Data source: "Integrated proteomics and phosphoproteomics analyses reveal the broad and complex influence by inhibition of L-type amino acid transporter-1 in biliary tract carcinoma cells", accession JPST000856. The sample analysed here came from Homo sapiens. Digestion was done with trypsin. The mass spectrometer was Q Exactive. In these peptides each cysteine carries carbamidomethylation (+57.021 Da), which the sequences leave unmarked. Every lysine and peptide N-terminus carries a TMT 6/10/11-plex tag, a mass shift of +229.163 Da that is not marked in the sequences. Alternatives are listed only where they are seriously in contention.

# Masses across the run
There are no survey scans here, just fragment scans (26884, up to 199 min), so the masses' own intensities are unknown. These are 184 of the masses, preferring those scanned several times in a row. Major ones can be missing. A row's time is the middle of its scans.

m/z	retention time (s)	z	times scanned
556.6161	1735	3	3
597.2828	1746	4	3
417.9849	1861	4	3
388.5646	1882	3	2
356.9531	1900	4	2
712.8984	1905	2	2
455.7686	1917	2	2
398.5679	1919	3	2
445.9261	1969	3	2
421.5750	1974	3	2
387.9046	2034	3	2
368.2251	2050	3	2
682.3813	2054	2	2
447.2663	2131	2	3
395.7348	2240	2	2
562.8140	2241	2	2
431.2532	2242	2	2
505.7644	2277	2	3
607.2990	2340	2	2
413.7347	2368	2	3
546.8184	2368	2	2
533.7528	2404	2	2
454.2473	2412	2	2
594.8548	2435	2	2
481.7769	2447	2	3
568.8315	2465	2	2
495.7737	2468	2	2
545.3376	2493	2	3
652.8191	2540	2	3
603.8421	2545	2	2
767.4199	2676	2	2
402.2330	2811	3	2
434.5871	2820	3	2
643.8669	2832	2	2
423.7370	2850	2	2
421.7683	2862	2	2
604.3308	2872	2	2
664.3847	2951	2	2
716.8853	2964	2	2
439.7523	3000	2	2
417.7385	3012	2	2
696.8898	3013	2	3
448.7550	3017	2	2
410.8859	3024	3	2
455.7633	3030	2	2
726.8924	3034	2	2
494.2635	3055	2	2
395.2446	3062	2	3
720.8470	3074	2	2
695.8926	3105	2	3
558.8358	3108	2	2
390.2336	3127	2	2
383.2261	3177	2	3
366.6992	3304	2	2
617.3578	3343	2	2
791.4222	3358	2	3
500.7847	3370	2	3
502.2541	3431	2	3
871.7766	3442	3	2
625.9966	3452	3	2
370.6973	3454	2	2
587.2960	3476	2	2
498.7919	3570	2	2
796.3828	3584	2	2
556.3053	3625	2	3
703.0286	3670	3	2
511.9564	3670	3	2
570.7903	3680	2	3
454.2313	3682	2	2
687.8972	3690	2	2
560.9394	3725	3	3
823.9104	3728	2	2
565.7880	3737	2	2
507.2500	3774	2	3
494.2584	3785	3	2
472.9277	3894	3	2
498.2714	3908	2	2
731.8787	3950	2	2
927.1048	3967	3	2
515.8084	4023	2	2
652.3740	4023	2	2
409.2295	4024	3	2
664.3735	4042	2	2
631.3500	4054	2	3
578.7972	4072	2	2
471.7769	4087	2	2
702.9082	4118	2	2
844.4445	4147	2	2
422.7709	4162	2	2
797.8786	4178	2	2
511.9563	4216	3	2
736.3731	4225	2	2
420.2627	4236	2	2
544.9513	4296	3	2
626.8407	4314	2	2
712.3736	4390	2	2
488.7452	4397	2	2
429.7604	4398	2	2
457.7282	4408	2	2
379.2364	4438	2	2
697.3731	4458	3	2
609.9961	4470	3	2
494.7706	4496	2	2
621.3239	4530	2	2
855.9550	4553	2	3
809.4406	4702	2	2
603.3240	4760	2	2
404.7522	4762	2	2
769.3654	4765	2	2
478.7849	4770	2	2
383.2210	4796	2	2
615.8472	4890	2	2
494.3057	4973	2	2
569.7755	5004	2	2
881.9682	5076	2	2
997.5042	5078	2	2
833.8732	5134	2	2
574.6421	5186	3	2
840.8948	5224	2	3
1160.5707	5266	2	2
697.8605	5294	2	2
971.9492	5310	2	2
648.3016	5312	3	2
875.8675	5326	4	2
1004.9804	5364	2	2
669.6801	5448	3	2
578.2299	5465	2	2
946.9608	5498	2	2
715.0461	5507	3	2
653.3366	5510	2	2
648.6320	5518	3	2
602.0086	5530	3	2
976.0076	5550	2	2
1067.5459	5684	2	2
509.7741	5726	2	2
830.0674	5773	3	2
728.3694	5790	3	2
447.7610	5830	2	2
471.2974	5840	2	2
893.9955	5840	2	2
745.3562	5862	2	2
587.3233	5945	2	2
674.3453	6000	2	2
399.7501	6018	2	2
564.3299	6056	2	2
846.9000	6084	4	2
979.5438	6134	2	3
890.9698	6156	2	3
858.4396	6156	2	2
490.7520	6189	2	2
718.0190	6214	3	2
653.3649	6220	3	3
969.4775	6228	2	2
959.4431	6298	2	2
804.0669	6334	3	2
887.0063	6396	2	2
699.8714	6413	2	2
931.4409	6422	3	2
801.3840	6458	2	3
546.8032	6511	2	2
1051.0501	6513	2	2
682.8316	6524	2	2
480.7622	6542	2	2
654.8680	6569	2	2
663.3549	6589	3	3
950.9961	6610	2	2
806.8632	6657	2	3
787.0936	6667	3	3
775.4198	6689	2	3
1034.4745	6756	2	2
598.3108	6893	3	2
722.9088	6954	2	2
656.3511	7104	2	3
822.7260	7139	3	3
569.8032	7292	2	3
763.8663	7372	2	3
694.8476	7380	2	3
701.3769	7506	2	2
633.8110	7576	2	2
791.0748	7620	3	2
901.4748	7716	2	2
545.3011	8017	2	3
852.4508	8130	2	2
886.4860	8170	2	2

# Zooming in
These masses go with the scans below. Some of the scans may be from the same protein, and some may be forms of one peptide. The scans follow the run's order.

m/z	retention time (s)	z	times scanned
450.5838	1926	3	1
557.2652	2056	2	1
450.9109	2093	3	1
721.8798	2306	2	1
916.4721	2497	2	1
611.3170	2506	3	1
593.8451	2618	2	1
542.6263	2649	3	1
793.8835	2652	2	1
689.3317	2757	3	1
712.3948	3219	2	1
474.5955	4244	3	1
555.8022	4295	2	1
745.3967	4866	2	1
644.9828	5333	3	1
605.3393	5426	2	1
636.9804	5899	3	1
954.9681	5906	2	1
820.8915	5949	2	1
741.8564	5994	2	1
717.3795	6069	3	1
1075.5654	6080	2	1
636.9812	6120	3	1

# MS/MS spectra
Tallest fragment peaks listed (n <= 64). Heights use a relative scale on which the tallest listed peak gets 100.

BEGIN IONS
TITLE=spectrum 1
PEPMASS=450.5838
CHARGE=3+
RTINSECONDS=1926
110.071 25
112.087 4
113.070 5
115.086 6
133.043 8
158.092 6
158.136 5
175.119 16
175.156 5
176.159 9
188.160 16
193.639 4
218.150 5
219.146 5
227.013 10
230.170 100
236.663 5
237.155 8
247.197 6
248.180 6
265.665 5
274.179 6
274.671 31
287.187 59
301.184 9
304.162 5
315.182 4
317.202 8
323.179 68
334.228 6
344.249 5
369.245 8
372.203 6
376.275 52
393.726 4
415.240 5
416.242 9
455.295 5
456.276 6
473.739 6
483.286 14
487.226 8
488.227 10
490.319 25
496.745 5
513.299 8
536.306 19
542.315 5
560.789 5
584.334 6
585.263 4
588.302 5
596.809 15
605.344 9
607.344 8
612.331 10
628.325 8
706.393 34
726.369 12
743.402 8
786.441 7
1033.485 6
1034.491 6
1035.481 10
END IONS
Peak identities:
* 112.087 = immonium R-NH3
* 133.043 = immonium C(cam)
* 193.639 = b1(2+)
* 230.170 = tag ion
* 315.182 = b3(2+)
* 372.203 = b4(2+)
* 376.275 = y1
* 483.286 = b2-NH3
* 536.306 = y2
* 607.344 = y3
* 612.331 = b3-NH3
* 726.369 = b4-NH3
* 743.402 = b4
Putative IDs:
1) RNENACK	confident, 98%
From: Aspartyl/asparaginyl beta-hydroxylase (ASPH, Q12797)

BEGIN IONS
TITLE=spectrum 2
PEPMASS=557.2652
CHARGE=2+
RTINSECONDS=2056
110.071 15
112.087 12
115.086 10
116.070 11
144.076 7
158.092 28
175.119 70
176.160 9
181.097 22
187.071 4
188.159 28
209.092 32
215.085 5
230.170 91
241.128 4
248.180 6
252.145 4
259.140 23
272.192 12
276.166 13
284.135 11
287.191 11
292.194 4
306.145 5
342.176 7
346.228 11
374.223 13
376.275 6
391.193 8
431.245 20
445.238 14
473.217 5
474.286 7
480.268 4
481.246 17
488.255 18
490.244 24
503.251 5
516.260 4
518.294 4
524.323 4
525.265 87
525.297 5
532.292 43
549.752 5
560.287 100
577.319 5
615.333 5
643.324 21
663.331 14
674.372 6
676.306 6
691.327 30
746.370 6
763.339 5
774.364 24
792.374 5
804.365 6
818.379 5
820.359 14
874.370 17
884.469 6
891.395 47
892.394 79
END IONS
Peak identities:
* 112.087 = immonium R-NH3
* 158.092 = y1-NH3
* 175.119 = y1
* 230.170 = tag ion
* 259.140 = y2-NH3
* 276.166 = y2
* 287.191 = b1
* 346.228 = a2
* 374.223 = b2
* 431.245 = b3
* 490.244 = y4-CH4SO
* 525.265 = precursor-CH4SO(2+)
* 532.292 = a4
* 560.287 = b4
* 663.331 = a5
* 676.306 = y6-CH4SO
* 691.327 = b5
* 763.339 = y7-CH4SO
* 774.364 = b6-CH4SO
* 820.359 = b6-H2O
Putative IDs:
1) GSGEMM[Oxidation]TR	fairly confident, 95%
From: Dynamin-like GTPase OPA1, mitochondrial (OPA1, O60313)

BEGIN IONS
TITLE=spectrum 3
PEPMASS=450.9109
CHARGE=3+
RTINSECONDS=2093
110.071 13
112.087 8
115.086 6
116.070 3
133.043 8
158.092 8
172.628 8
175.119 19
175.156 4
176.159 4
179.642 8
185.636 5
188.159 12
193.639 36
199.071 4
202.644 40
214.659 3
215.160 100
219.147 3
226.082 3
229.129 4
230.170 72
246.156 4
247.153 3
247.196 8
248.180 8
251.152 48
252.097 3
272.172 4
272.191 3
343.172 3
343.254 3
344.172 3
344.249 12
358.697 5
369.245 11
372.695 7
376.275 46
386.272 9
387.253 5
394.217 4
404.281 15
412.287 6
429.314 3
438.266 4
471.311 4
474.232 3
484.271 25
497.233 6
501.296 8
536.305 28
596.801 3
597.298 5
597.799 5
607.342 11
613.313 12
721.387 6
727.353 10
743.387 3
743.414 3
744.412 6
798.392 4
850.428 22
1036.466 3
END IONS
Relative to scan 1, the neutral mass is about 0.98 Da heavier. The peaks in common include that scan's b1(2+), y1, y2 and y3. Moved by the same mass, divided by the ion's charge: scan 1's b4(2+) to 372.695.
Peak identities:
* 112.087 = immonium R-NH3
* 133.043 = immonium C(cam)
* 193.639 = b1(2+)
* 230.170 = tag ion
* 251.152 = b2(2+)
* 372.695 = b4(2+)
* 376.275 = y1
* 386.272 = b1
* 484.271 = b2-NH3
* 501.296 = b2
* 536.305 = y2
* 607.342 = y3
* 613.313 = b3-NH3
* 721.387 = y4
* 727.353 = b4-NH3
* 798.392 = b5-NH3
* 850.428 = y5
Putative IDs:
1) RN[Deamidated]ENACK	confident, 99%
From: Aspartyl/asparaginyl beta-hydroxylase (ASPH, Q12797)

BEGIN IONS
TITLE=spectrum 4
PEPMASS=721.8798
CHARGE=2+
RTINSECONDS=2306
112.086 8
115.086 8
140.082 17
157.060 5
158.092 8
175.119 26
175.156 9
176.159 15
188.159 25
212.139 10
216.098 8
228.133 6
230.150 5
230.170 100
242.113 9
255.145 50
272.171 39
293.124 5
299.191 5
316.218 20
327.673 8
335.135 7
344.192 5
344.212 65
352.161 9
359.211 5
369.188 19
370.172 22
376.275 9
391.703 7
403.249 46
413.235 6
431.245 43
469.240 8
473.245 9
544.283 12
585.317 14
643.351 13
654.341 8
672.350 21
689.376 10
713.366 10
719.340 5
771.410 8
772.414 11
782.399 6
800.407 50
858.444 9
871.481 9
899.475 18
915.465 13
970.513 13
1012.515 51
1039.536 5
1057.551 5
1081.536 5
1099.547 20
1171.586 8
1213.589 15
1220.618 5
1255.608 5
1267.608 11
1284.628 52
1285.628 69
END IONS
Peak identities:
* 112.086 = immonium R-NH3
* 158.092 = y1-NH3
* 175.119 = y1
* 216.098 = int(SQ)
* 228.133 = int(QV)
* 230.170 = tag ion
* 242.113 = int(SPG)
* 255.145 = y2-NH3
* 272.171 = y2
* 316.218 = a1
* 344.212 = b1
* 369.188 = y3-NH3
* 370.172 = int(PGSQ)
* 403.249 = a2
* 413.235 = b2-H2O
* 431.245 = b2
* 469.240 = int(PGSQV)
* 473.245 = y4
* 544.283 = y5
* 585.317 = b4
* 643.351 = y6
* 654.341 = b5-H2O
* 672.350 = b5
* 713.366 = precursor-NH3(2+)
* 771.410 = y7
* 772.414 = a6
* 782.399 = b6-H2O
* 800.407 = b6
* 858.444 = y8
* 871.481 = a7
* 899.475 = b7
* 915.465 = y9
* 970.513 = b8
* 1012.515 = y10
* 1039.536 = b9-H2O
* 1057.551 = b9
* 1081.536 = y11-H2O
* 1099.547 = y11
* 1171.586 = b10
Putative IDs:
1) NSPGSQVASNPR	confident, 99%
From: 5'-3' exoribonuclease 2 (XRN2, Q9H0D6)

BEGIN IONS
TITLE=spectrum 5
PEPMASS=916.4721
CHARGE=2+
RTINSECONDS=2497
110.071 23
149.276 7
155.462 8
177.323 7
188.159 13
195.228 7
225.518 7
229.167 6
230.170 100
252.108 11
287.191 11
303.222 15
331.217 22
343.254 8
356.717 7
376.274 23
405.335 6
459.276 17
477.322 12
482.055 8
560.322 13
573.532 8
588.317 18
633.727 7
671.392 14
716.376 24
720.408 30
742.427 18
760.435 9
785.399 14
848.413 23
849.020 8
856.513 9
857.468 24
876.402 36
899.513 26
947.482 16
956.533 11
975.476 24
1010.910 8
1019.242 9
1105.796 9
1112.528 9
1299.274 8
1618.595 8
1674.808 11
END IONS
Peak identities:
* 110.071 = immonium H
* 230.170 = tag ion
* 252.108 = int(HN)
* 303.222 = a1
* 331.217 = b1
* 376.274 = y1
* 459.276 = b2
* 477.322 = y2
* 560.322 = a3
* 588.317 = b3
* 716.376 = b4
* 720.408 = y4
* 848.413 = a5
* 857.468 = y5
* 876.402 = b5
* 947.482 = a6
* 956.533 = y6
* 975.476 = b6
* 1112.528 = b7
Putative IDs:
1) TQEQCVHNETK	confident, 99%
From: Dynamin-like GTPase OPA1, mitochondrial (OPA1, O60313)

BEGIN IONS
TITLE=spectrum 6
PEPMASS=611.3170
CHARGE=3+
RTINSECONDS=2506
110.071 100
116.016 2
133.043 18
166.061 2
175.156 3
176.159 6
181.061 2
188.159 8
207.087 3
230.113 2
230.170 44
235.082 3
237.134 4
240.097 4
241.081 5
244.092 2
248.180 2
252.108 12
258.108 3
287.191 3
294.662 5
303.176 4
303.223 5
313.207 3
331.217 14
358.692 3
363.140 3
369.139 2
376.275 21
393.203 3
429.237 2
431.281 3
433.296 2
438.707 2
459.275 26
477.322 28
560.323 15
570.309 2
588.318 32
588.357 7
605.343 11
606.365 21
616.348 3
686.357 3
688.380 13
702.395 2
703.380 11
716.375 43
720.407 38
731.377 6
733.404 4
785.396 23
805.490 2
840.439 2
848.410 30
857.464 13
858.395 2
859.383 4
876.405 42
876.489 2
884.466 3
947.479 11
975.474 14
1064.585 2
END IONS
Same neutral mass as scan 5, at another charge and at about the same time. Shared peaks include that scan's b3, b4, b5, b6, y1, y2, y4 and y5.
Peak identities:
* 110.071 = immonium H
* 133.043 = immonium C(cam)
* 230.113 = int(QE-CO)
* 230.170 = tag ion
* 237.134 = int(VH)
* 240.097 = int(QE-H2O)
* 244.092 = int(NE)
* 252.108 = int(HN)
* 258.108 = int(QE)
* 303.223 = a1
* 331.217 = b1
* 376.275 = y1
* 429.237 = y5(2+)
* 431.281 = a2
* 459.275 = b2
* 477.322 = y2
* 560.323 = a3
* 570.309 = b3-H2O
* 588.318 = b3
* 588.357 = y3-H2O
* 606.365 = y3
* 688.380 = a4
* 702.395 = y4-H2O
* 703.380 = y4-NH3
* 716.375 = b4
* 720.407 = y4
* 840.439 = y5-NH3
* 848.410 = a5
* 857.464 = y5
* 858.395 = b5-H2O
* 859.383 = b5-NH3
* 876.405 = b5
* 947.479 = a6
* 975.474 = b6
Putative IDs:
1) TQEQCVHNETK	confident, 99%
From: Dynamin-like GTPase OPA1, mitochondrial (OPA1, O60313)

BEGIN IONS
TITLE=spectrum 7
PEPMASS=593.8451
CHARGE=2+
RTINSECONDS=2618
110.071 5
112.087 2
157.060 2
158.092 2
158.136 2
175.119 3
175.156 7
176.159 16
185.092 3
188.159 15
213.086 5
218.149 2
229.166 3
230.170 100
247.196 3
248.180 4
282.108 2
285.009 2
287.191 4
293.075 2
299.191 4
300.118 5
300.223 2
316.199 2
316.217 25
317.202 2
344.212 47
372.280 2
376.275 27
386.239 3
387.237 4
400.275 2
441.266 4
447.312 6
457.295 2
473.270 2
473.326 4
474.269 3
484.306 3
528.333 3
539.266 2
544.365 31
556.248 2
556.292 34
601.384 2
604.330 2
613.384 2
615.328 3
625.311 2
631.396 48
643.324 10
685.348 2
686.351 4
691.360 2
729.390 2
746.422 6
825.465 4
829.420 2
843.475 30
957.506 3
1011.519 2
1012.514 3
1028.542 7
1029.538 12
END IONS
Peak identities:
* 185.092 = int(SP)
* 213.086 = int(PD)
* 230.170 = tag ion
* 282.108 = int(PDS-H2O)
* 300.118 = int(PDS)
* 316.199 = y4(2+)
* 316.217 = a1
* 344.212 = b1
* 376.275 = y1
* 441.266 = b2
* 447.312 = y2
* 539.266 = b3-NH3
* 544.365 = y3
* 556.292 = b3
* 613.384 = y4-H2O
* 615.328 = a4
* 625.311 = b4-H2O
* 631.396 = y4
* 643.324 = b4
* 729.390 = y5-NH3
* 746.422 = y5
* 825.465 = y6-H2O
* 843.475 = y6
Putative IDs:
1) NPDSPAK	confident, 99%
From: Small ribosomal subunit protein uS15m (MRPS15, P82914)

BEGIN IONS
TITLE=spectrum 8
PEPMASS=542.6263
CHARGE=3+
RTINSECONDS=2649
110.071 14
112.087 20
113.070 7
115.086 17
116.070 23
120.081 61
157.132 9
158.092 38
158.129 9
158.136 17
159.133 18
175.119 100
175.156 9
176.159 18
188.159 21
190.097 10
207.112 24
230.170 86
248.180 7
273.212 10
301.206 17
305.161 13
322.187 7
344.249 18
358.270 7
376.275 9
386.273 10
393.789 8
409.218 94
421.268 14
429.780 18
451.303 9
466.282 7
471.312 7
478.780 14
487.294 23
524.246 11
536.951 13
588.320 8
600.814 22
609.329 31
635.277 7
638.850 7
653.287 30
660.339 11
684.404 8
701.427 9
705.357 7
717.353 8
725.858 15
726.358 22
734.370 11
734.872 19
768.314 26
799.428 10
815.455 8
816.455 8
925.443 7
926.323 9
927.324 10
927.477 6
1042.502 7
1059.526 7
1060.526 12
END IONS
Peak identities:
* 112.087 = immonium R-NH3
* 120.081 = immonium F
* 158.092 = y1-NH3
* 175.119 = y1
* 230.170 = tag ion
* 305.161 = y2-NH3
* 322.187 = y2
* 386.273 = b1
* 409.218 = y3
* 421.268 = b3-NH3(2+)
* 429.780 = b3(2+)
* 478.780 = b4-NH3(2+)
* 487.294 = b4(2+)
* 524.246 = y4
* 536.951 = precursor-NH3(3+)
* 588.320 = int(KDD)
* 600.814 = b6-NH3(2+)
* 609.329 = b6(2+)
* 635.277 = y5-H2O
* 653.287 = y5
* 768.314 = y6
Putative IDs:
1) RKDDEDSFR	confident, 99%
From: 5'-3' exoribonuclease 2 (XRN2, Q9H0D6)

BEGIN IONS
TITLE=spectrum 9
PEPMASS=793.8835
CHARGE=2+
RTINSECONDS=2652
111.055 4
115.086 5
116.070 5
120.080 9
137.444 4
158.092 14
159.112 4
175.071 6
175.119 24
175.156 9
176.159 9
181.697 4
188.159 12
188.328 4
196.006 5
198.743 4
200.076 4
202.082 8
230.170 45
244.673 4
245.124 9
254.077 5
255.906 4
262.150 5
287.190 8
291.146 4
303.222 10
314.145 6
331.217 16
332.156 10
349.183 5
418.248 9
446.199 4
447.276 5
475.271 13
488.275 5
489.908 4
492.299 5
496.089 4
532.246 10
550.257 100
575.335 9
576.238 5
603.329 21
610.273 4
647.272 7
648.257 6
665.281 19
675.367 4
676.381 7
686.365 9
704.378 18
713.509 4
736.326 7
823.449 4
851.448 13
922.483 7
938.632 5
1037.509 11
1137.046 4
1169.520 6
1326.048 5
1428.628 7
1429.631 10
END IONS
Peak identities:
* 120.080 = immonium F
* 158.092 = y1-NH3
* 175.071 = int(SS)
* 175.119 = y1
* 202.082 = int(SN)
* 230.170 = tag ion
* 245.124 = y2-NH3
* 262.150 = y2
* 303.222 = a1
* 331.217 = b1
* 332.156 = y3-NH3
* 349.183 = y3
* 418.248 = b2
* 446.199 = y4-NH3
* 447.276 = a3
* 475.271 = b3
* 532.246 = y5-H2O
* 550.257 = y5
* 575.335 = a4
* 603.329 = b4
* 647.272 = y6-H2O
* 648.257 = y6-NH3
* 665.281 = y6
* 676.381 = a5
* 686.365 = b5-H2O
* 704.378 = b5
* 736.326 = y7
* 823.449 = a6
* 851.448 = b6
* 922.483 = b7
* 1037.509 = b8
* 1169.520 = y11
Putative IDs:
1) TSGQTFAN[Deamidated]SNSSR	confident, 99%
From: Kinesin-like protein KIF2C (KIF2C, Q99661)

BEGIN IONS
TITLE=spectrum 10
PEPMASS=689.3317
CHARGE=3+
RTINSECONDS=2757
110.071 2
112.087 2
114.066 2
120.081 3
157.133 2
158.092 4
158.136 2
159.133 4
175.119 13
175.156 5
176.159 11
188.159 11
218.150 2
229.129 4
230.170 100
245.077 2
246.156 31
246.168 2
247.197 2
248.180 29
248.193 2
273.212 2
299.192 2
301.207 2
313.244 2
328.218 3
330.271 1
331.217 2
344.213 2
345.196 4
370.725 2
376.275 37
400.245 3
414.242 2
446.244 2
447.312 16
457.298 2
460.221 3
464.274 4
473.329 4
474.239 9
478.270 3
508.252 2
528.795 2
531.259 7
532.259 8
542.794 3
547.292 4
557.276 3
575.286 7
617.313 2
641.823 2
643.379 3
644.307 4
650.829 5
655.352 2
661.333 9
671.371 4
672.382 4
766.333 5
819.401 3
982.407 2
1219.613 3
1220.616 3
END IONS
Peak identities: -
Putative IDs: unknown

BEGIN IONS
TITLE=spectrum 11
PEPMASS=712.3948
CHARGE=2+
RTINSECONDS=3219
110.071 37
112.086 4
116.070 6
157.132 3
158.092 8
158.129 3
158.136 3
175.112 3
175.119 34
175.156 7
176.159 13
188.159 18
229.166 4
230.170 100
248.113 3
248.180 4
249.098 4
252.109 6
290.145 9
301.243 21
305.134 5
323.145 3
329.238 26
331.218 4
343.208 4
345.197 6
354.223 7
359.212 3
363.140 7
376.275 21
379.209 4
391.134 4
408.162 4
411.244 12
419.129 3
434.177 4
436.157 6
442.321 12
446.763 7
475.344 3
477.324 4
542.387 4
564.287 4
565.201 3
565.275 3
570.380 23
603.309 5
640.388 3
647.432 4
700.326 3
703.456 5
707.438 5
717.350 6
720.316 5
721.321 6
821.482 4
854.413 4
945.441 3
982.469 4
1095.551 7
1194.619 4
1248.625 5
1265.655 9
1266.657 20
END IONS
Peak identities:
* 110.071 = immonium H
* 112.086 = immonium R-NH3
* 158.092 = y1-NH3
* 175.119 = y1
* 230.170 = tag ion
* 290.145 = y2
* 301.243 = a1
* 323.145 = int(HNA)
* 329.238 = b1
* 379.209 = int(IQH)
* 411.244 = b5(2+)
* 442.321 = b2
* 446.763 = b6(2+)
* 542.387 = a3
* 570.380 = b3
* 603.309 = y5
* 700.326 = y6-NH3
* 707.438 = b4
* 717.350 = y6
* 821.482 = b5
* 854.413 = y7
* 982.469 = y8
* 1095.551 = y9
Putative IDs:
1) VIQHNALEDR	confident, 99%
From: Dynamin-like GTPase OPA1, mitochondrial (OPA1, O60313)

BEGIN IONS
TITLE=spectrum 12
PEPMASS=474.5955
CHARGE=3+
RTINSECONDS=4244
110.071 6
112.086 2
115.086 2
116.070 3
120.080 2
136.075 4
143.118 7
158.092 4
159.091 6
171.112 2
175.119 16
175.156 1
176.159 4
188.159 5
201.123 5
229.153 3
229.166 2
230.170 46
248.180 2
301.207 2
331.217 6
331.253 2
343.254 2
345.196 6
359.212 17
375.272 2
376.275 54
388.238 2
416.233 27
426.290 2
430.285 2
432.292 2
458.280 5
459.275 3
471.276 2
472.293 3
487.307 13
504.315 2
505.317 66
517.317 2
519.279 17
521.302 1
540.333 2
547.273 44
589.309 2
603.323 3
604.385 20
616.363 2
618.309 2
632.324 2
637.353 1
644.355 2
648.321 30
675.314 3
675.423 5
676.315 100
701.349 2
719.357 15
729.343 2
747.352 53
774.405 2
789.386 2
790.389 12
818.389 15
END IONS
Peak identities:
* 143.118 = int(AV-CO)
* 171.112 = int(AV)
* 230.170 = tag ion
* 331.217 = a1
* 359.212 = b1
* 376.275 = y1
* 388.238 = a2
* 416.233 = b2
* 487.307 = y2-H2O
* 505.317 = y2
* 519.279 = a3
* 547.273 = b3
* 604.385 = y3
* 648.321 = a4
* 675.423 = y4
* 676.315 = b4
* 719.357 = a5
* 729.343 = b5-H2O
* 747.352 = b5
* 790.389 = a6
* 818.389 = b6
Putative IDs:
1) EGMEAAVEK	confident, 99%
From: 5'-3' exoribonuclease 2 (XRN2, Q9H0D6)

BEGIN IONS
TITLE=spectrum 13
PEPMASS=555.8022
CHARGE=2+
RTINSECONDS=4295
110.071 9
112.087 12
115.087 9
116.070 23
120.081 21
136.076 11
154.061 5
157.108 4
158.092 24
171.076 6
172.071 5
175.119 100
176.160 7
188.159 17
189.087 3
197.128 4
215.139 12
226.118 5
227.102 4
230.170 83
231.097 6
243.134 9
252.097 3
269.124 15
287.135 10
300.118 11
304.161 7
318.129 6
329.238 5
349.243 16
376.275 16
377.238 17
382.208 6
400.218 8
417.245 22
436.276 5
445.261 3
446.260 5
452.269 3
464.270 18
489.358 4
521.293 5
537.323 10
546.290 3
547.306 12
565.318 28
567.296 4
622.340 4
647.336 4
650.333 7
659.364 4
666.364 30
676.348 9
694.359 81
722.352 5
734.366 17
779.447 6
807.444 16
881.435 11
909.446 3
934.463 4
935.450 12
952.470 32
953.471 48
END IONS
Peak identities:
* 112.087 = immonium R-NH3
* 120.081 = immonium F
* 157.108 = y1-H2O
* 158.092 = y1-NH3
* 171.076 = int(ST-H2O)
* 175.119 = y1
* 189.087 = int(ST)
* 215.139 = int(EL-CO)
* 230.170 = tag ion
* 231.097 = int(TE)
* 243.134 = int(EL)
* 287.135 = y2-NH3
* 300.118 = int(STE-H2O)
* 304.161 = y2
* 318.129 = int(STE)
* 349.243 = a1
* 377.238 = b1
* 400.218 = y3-NH3
* 417.245 = y3
* 436.276 = a2
* 446.260 = b2-H2O
* 464.270 = b2
* 537.323 = a3
* 546.290 = y4
* 547.306 = b3-H2O
* 565.318 = b3
* 647.336 = y5
* 666.364 = a4
* 676.348 = b4-H2O
* 694.359 = b4
* 734.366 = y6
* 779.447 = a5
* 807.444 = b5
Putative IDs:
1) FSTELER	confident, 99%
From: Switch-associated protein 70 (SWAP70, Q9UH65)

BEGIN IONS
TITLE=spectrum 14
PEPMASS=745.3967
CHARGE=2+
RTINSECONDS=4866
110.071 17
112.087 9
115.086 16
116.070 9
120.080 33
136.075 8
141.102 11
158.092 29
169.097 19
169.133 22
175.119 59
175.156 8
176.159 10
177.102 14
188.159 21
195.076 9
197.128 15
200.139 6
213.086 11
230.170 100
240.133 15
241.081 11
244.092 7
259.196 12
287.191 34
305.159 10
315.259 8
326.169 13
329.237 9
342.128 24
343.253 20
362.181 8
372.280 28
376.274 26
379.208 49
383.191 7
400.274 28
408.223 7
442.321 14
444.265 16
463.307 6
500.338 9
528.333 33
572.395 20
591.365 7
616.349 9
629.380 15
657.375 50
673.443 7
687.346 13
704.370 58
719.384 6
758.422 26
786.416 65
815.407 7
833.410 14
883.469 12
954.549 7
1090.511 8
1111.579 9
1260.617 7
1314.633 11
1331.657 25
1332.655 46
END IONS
Peak identities:
* 112.087 = immonium R-NH3
* 120.080 = immonium F
* 158.092 = y1-NH3
* 169.133 = int(PV-CO)
* 175.119 = y1
* 197.128 = int(PV)
* 230.170 = tag ion
* 259.196 = a1
* 287.191 = b1
* 305.159 = y2-NH3
* 326.169 = int(EPV)
* 362.181 = y3-NH3
* 372.280 = a2
* 379.208 = y3
* 383.191 = int(PVEG)
* 400.274 = b2
* 500.338 = a3
* 528.333 = b3
* 629.380 = a4
* 657.375 = b4
* 687.346 = y6-NH3
* 704.370 = y6
* 758.422 = a5
* 786.416 = b5
* 815.407 = y7-H2O
* 833.410 = y7
* 883.469 = b6
* 1090.511 = y9
* 1111.579 = b8
Putative IDs:
1) GLQEEPVEGFR	confident, 99%
From: Ubiquitin-conjugating enzyme E2 R1 (CDC34, P49427)

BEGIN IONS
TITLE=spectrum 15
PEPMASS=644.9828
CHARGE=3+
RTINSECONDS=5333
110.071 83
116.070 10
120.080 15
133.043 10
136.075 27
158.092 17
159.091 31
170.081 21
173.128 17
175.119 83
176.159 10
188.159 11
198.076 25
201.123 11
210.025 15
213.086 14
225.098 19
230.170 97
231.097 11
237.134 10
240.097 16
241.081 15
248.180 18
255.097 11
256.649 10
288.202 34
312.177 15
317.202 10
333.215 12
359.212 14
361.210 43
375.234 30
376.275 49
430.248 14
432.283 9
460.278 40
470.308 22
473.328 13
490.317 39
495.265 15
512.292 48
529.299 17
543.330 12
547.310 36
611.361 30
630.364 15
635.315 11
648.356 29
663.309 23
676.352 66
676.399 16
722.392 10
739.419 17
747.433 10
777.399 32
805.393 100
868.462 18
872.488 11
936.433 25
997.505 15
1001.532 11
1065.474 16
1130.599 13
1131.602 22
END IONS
Peak identities:
* 110.071 = immonium H
* 158.092 = y1-NH3
* 173.128 = int(SI-CO)
* 175.119 = y1
* 201.123 = int(SI)
* 225.098 = int(HS)
* 230.170 = tag ion
* 237.134 = int(VH)
* 256.649 = y4(2+)
* 288.202 = y2
* 333.215 = a1
* 361.210 = b1
* 375.234 = y3
* 432.283 = a2
* 460.278 = b2
* 495.265 = y4-NH3
* 512.292 = y4
* 529.299 = b3-H2O
* 547.310 = b3
* 611.361 = y5
* 648.356 = a4
* 676.352 = b4
* 722.392 = y6-NH3
* 739.419 = y6
* 777.399 = a5
* 805.393 = b5
* 868.462 = y7
* 936.433 = b6
* 997.505 = y8
* 1065.474 = b7
Putative IDs:
1) MVSEEMEEQVHSIR	confident, 99%
From: Kinesin-like protein KIF2C (KIF2C, Q99661)

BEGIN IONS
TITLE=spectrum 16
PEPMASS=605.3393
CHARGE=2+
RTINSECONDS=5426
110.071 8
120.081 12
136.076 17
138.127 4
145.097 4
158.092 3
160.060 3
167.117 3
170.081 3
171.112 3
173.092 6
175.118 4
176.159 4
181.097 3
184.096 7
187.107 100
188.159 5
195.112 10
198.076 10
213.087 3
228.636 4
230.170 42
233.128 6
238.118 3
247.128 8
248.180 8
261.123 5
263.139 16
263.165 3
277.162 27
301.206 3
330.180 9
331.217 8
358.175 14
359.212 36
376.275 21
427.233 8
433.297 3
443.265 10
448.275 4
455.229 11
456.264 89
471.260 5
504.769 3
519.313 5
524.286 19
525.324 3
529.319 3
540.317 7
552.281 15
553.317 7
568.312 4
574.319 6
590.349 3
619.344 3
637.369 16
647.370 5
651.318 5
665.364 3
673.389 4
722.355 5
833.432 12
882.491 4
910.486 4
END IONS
Peak identities:
* 136.076 = immonium Y
* 187.107 = y2
* 230.170 = tag ion
* 331.217 = a1
* 358.175 = int(PPY)
* 359.212 = b1
* 455.229 = int(PPPY)
* 456.264 = b2
* 471.260 = int(PPYL)
* 525.324 = a3
* 552.281 = int(PPPPY)
* 553.317 = b3
* 568.312 = int(PPPYL)
* 665.364 = int(PPPPYL)
* 882.491 = a6
* 910.486 = b6
Putative IDs:
1) EPPPPYLPA	confident, 98%
From: Lysosomal-associated transmembrane protein 4A (LAPTM4A, Q15012)

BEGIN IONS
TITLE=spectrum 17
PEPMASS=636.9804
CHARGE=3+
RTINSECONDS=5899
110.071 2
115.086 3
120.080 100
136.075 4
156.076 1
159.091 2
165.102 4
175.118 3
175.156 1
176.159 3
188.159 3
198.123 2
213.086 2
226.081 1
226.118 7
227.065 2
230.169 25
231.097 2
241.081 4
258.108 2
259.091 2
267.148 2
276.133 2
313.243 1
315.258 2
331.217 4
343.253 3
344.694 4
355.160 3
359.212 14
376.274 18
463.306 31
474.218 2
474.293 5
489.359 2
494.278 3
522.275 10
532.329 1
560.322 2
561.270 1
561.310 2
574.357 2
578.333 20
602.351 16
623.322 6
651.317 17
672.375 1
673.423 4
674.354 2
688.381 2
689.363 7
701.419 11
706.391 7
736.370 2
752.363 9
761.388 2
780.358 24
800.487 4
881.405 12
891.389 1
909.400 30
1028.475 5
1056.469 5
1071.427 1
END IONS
Peak identities:
* 120.080 = immonium F
* 136.075 = immonium Y
* 230.169 = tag ion
* 231.097 = int(EE-CO)
* 241.081 = int(EE-H2O)
* 259.091 = int(EE)
* 276.133 = int(FQ)
* 331.217 = a1
* 344.694 = y4-H2O(2+)
* 359.212 = b1
* 376.274 = y1
* 463.306 = y2
* 494.278 = a2
* 522.275 = b2
* 560.322 = y3-H2O
* 561.310 = y3-NH3
* 578.333 = y3
* 623.322 = a3
* 651.317 = b3
* 688.381 = y4-H2O
* 689.363 = y4-NH3
* 706.391 = y4
* 752.363 = a4
* 780.358 = b4
* 881.405 = a5
* 891.389 = b5-H2O
* 909.400 = b5
* 1028.475 = a6
* 1056.469 = b6
Putative IDs:
1) EYEEEFFQN[Deamidated]SK	confident, 99%
From: Dynamin-like GTPase OPA1, mitochondrial (OPA1, O60313)

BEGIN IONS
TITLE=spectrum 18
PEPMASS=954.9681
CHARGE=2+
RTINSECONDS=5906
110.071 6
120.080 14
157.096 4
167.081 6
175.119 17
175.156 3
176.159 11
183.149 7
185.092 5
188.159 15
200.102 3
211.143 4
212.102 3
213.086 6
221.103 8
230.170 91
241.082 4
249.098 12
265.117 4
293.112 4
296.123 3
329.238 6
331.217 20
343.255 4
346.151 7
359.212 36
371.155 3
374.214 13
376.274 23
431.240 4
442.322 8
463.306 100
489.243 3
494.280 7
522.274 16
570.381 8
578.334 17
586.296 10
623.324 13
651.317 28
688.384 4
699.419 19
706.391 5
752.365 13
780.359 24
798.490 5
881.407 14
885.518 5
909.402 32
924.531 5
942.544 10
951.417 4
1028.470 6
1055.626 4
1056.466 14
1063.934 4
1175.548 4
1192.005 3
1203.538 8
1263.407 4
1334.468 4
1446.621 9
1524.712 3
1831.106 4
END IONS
Same neutral mass as scan 17, at another charge and at about the same time. The peaks in common include that scan's b3, b4, b5, b6, y1, y2, y3 and y4.
Peak identities:
* 120.080 = immonium F
* 230.170 = tag ion
* 265.117 = int(YE-CO)
* 293.112 = int(YE)
* 331.217 = a1
* 359.212 = b1
* 376.274 = y1
* 463.306 = y2
* 494.280 = a2
* 522.274 = b2
* 578.334 = y3
* 623.324 = a3
* 651.317 = b3
* 688.384 = y4-H2O
* 706.391 = y4
* 752.365 = a4
* 780.359 = b4
* 881.407 = a5
* 909.402 = b5
* 1028.470 = a6
* 1056.466 = b6
* 1175.548 = a7
* 1203.538 = b7
* 1446.621 = b9
Putative IDs:
1) EYEEEFFQN[Deamidated]SK	confident, 99%
From: Dynamin-like GTPase OPA1, mitochondrial (OPA1, O60313)

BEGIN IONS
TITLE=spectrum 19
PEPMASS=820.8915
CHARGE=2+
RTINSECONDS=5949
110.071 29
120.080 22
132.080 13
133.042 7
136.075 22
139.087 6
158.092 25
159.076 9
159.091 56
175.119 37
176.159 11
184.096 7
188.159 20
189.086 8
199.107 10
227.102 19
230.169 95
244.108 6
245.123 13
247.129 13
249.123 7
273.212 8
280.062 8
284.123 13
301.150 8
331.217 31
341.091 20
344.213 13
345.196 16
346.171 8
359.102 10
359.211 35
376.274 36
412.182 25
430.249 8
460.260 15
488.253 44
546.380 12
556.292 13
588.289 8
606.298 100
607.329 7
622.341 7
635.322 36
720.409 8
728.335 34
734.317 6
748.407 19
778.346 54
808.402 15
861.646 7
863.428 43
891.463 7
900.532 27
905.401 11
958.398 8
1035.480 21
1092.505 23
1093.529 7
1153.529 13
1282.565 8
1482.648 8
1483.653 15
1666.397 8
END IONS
Peak identities: -
Putative IDs: no reliable match

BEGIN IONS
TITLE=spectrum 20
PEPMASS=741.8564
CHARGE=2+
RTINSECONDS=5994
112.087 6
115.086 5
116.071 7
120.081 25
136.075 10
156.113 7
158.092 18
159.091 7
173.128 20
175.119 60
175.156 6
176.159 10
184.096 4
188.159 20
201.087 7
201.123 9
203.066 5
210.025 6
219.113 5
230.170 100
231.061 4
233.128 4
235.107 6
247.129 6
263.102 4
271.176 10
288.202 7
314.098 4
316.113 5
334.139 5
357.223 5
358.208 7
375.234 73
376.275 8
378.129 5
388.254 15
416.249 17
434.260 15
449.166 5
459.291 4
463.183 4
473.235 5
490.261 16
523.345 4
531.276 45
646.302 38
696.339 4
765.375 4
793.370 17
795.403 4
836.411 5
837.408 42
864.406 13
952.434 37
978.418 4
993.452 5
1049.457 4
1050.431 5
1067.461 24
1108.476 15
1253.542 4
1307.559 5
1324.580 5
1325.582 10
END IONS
Peak identities:
* 112.087 = immonium R-NH3
* 120.081 = immonium F
* 158.092 = y1-NH3
* 159.091 = immonium W
* 173.128 = int(SL-CO)
* 175.119 = y1
* 201.087 = int(AE)
* 201.123 = int(SL)
* 203.066 = int(DS)
* 219.113 = int(FA)
* 230.170 = tag ion
* 231.061 = int(N[Deamidated]D)
* 235.107 = int(DF-CO)
* 263.102 = int(DF)
* 271.176 = y2-NH3
* 288.202 = y2
* 316.113 = int(AED)
* 334.139 = int(DFA)
* 357.223 = y3-H2O
* 358.208 = y3-NH3
* 375.234 = y3
* 378.129 = int(N[Deamidated]DF)
* 388.254 = a1
* 416.249 = b1
* 449.166 = int(N[Deamidated]DFA)
* 463.183 = int(DFAE)
* 473.235 = y4-NH3
* 490.261 = y4
* 531.276 = b2
* 646.302 = b3
* 765.375 = a4
* 793.370 = b4
* 836.411 = a5
* 837.408 = y7
* 864.406 = b5
* 952.434 = y8
* 993.452 = b6
* 1049.457 = y9-H2O
* 1050.431 = y9-NH3
* 1067.461 = y9
* 1108.476 = b7
Putative IDs:
1) WN[Deamidated]DFAEDSLR	confident, 99%
From: Dynamin-like GTPase OPA1, mitochondrial (OPA1, O60313)

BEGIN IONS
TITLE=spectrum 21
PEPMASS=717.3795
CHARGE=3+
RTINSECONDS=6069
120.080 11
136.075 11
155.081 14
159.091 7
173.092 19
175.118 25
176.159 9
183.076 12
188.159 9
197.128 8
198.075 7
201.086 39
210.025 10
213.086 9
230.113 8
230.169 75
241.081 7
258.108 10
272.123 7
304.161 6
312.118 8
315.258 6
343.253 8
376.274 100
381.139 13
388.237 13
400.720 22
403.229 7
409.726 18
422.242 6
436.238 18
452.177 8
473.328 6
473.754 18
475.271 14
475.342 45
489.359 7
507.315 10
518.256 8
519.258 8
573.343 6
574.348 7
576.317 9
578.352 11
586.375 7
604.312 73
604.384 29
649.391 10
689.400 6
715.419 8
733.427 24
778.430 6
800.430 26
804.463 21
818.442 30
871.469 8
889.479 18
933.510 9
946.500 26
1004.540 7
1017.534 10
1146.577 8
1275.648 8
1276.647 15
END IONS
Peak identities:
* 155.081 = int(TA-H2O)
* 173.092 = int(TA)
* 183.076 = int(AE-H2O)
* 201.086 = int(AE)
* 230.113 = int(TAG)
* 230.169 = tag ion
* 258.108 = int(GAE)
* 272.123 = int(AEA)
* 376.274 = y1
* 388.237 = b2
* 475.271 = b3
* 475.342 = y2
* 576.317 = a4
* 586.375 = y3-H2O
* 604.312 = b4
* 604.384 = y3
* 715.419 = y4-H2O
* 733.427 = y4
* 800.430 = b6-H2O
* 804.463 = y5
* 818.442 = b6
* 871.469 = b7-H2O
* 889.479 = b7
* 933.510 = y6
* 946.500 = b8
* 1004.540 = y7
* 1017.534 = b9
* 1146.577 = b10
Putative IDs:
1) SASELTAGAEAEAEEVK	confident, 99%
From: Testis-specific Y-encoded-like protein 1 (TSPYL1, Q9H0U9)

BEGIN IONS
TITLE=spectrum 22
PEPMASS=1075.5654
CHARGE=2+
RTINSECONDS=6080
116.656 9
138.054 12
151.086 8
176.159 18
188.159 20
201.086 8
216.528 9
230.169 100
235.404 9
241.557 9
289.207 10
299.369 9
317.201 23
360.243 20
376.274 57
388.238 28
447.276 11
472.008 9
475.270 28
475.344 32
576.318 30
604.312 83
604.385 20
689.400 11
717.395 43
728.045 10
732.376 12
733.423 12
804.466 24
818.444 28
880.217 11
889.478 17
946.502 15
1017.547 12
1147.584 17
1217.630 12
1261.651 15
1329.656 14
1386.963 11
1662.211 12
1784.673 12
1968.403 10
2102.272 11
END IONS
Same neutral mass as scan 21, in a different charge state and at about the same time. Recurring here: that scan's b7, b8, b9, y1, y2, y3, y4 and y5.
Peak identities:
* 201.086 = int(AE)
* 230.169 = tag ion
* 289.207 = a1
* 317.201 = b1
* 360.243 = a2
* 376.274 = y1
* 388.238 = b2
* 447.276 = a3
* 475.270 = b3
* 475.344 = y2
* 576.318 = a4
* 604.312 = b4
* 604.385 = y3
* 689.400 = a5
* 717.395 = b5
* 733.423 = y4
* 804.466 = y5
* 818.444 = b6
* 889.478 = b7
* 946.502 = b8
* 1017.547 = b9
* 1261.651 = y10
Putative IDs:
1) SASELTAGAEAEAEEVK	confident, 99%
From: Testis-specific Y-encoded-like protein 1 (TSPYL1, Q9H0U9)

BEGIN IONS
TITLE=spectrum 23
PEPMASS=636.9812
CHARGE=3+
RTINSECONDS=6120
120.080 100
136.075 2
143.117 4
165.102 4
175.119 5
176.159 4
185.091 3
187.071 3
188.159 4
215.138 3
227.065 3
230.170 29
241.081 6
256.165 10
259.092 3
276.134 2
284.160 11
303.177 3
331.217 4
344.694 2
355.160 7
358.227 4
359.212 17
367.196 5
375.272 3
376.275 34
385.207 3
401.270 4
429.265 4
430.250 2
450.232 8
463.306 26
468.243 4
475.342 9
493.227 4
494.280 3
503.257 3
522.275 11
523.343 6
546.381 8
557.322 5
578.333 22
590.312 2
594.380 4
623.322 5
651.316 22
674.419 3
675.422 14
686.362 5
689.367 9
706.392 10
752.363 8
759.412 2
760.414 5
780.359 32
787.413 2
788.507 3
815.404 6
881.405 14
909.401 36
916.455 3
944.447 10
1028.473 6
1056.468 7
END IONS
Same neutral mass as scan 18, in a different charge state, but 4 min later. The peaks in common include that scan's b3, b4, b5, b6, y1, y2, y3 and y4.
Peak identities:
* 120.080 = immonium F
* 136.075 = immonium Y
* 230.170 = tag ion
* 241.081 = int(EE-H2O)
* 259.092 = int(EE)
* 276.134 = int(FQ)
* 331.217 = a1
* 344.694 = y4-H2O(2+)
* 359.212 = b1
* 376.275 = y1
* 463.306 = y2
* 494.280 = a2
* 522.275 = b2
* 578.333 = y3
* 623.322 = a3
* 651.316 = b3
* 689.367 = y4-NH3
* 706.392 = y4
* 752.363 = a4
* 780.359 = b4
* 881.405 = a5
* 909.401 = b5
* 1028.473 = a6
* 1056.468 = b6
Putative IDs:
1) EYEEEFFQN[Deamidated]SK	confident, 99%
From: Dynamin-like GTPase OPA1, mitochondrial (OPA1, O60313)

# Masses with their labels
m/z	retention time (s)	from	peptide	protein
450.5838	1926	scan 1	RNENACK	ASPH
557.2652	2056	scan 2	GSGEMM[Oxidation]TR	OPA1
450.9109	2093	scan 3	RN[Deamidated]ENACK	ASPH
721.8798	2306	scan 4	NSPGSQVASNPR	XRN2
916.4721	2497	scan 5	TQEQCVHNETK	OPA1
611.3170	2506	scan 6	TQEQCVHNETK	OPA1
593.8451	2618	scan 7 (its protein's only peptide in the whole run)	NPDSPAK	MRPS15 (rests on one peptide)
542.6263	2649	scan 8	RKDDEDSFR	XRN2
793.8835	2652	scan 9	TSGQTFAN[Deamidated]SNSSR	KIF2C
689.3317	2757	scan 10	unlabelled	-
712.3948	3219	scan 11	VIQHNALEDR	OPA1
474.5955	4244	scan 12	EGMEAAVEK	XRN2
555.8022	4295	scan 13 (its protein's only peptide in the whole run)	FSTELER	SWAP70 (rests on one peptide)
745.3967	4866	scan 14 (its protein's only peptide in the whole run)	GLQEEPVEGFR	CDC34 (rests on one peptide)
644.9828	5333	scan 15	MVSEEMEEQVHSIR	KIF2C
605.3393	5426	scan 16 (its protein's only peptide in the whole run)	EPPPPYLPA	LAPTM4A (rests on one peptide)
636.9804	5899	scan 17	EYEEEFFQN[Deamidated]SK	OPA1
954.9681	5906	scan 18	EYEEEFFQN[Deamidated]SK	OPA1
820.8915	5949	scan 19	unlabelled	-
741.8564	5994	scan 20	WN[Deamidated]DFAEDSLR	OPA1
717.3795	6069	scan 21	SASELTAGAEAEAEEVK	TSPYL1
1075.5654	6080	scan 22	SASELTAGAEAEAEEVK	TSPYL1
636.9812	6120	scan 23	EYEEEFFQN[Deamidated]SK	OPA1

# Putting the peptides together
- Scans 2, 5, 6, 11, 17, 18, 20 and 23: 5 peptides of Dynamin-like GTPase OPA1, mitochondrial (OPA1, O60313). These scans cover residues 317-324, 517-527, 714-733 and 782-792 of its 960 residues.
- Scans 4, 8 and 12: 3 peptides of 5'-3' exoribonuclease 2 (XRN2, Q9H0D6). These scans cover residues 124-132, 407-415 and 447-458 of its 950 residues.
- Scans 9 and 15: 2 peptides of Kinesin-like protein KIF2C (KIF2C, Q99661). These scans cover residues 164-177 and 457-469 of its 725 residues.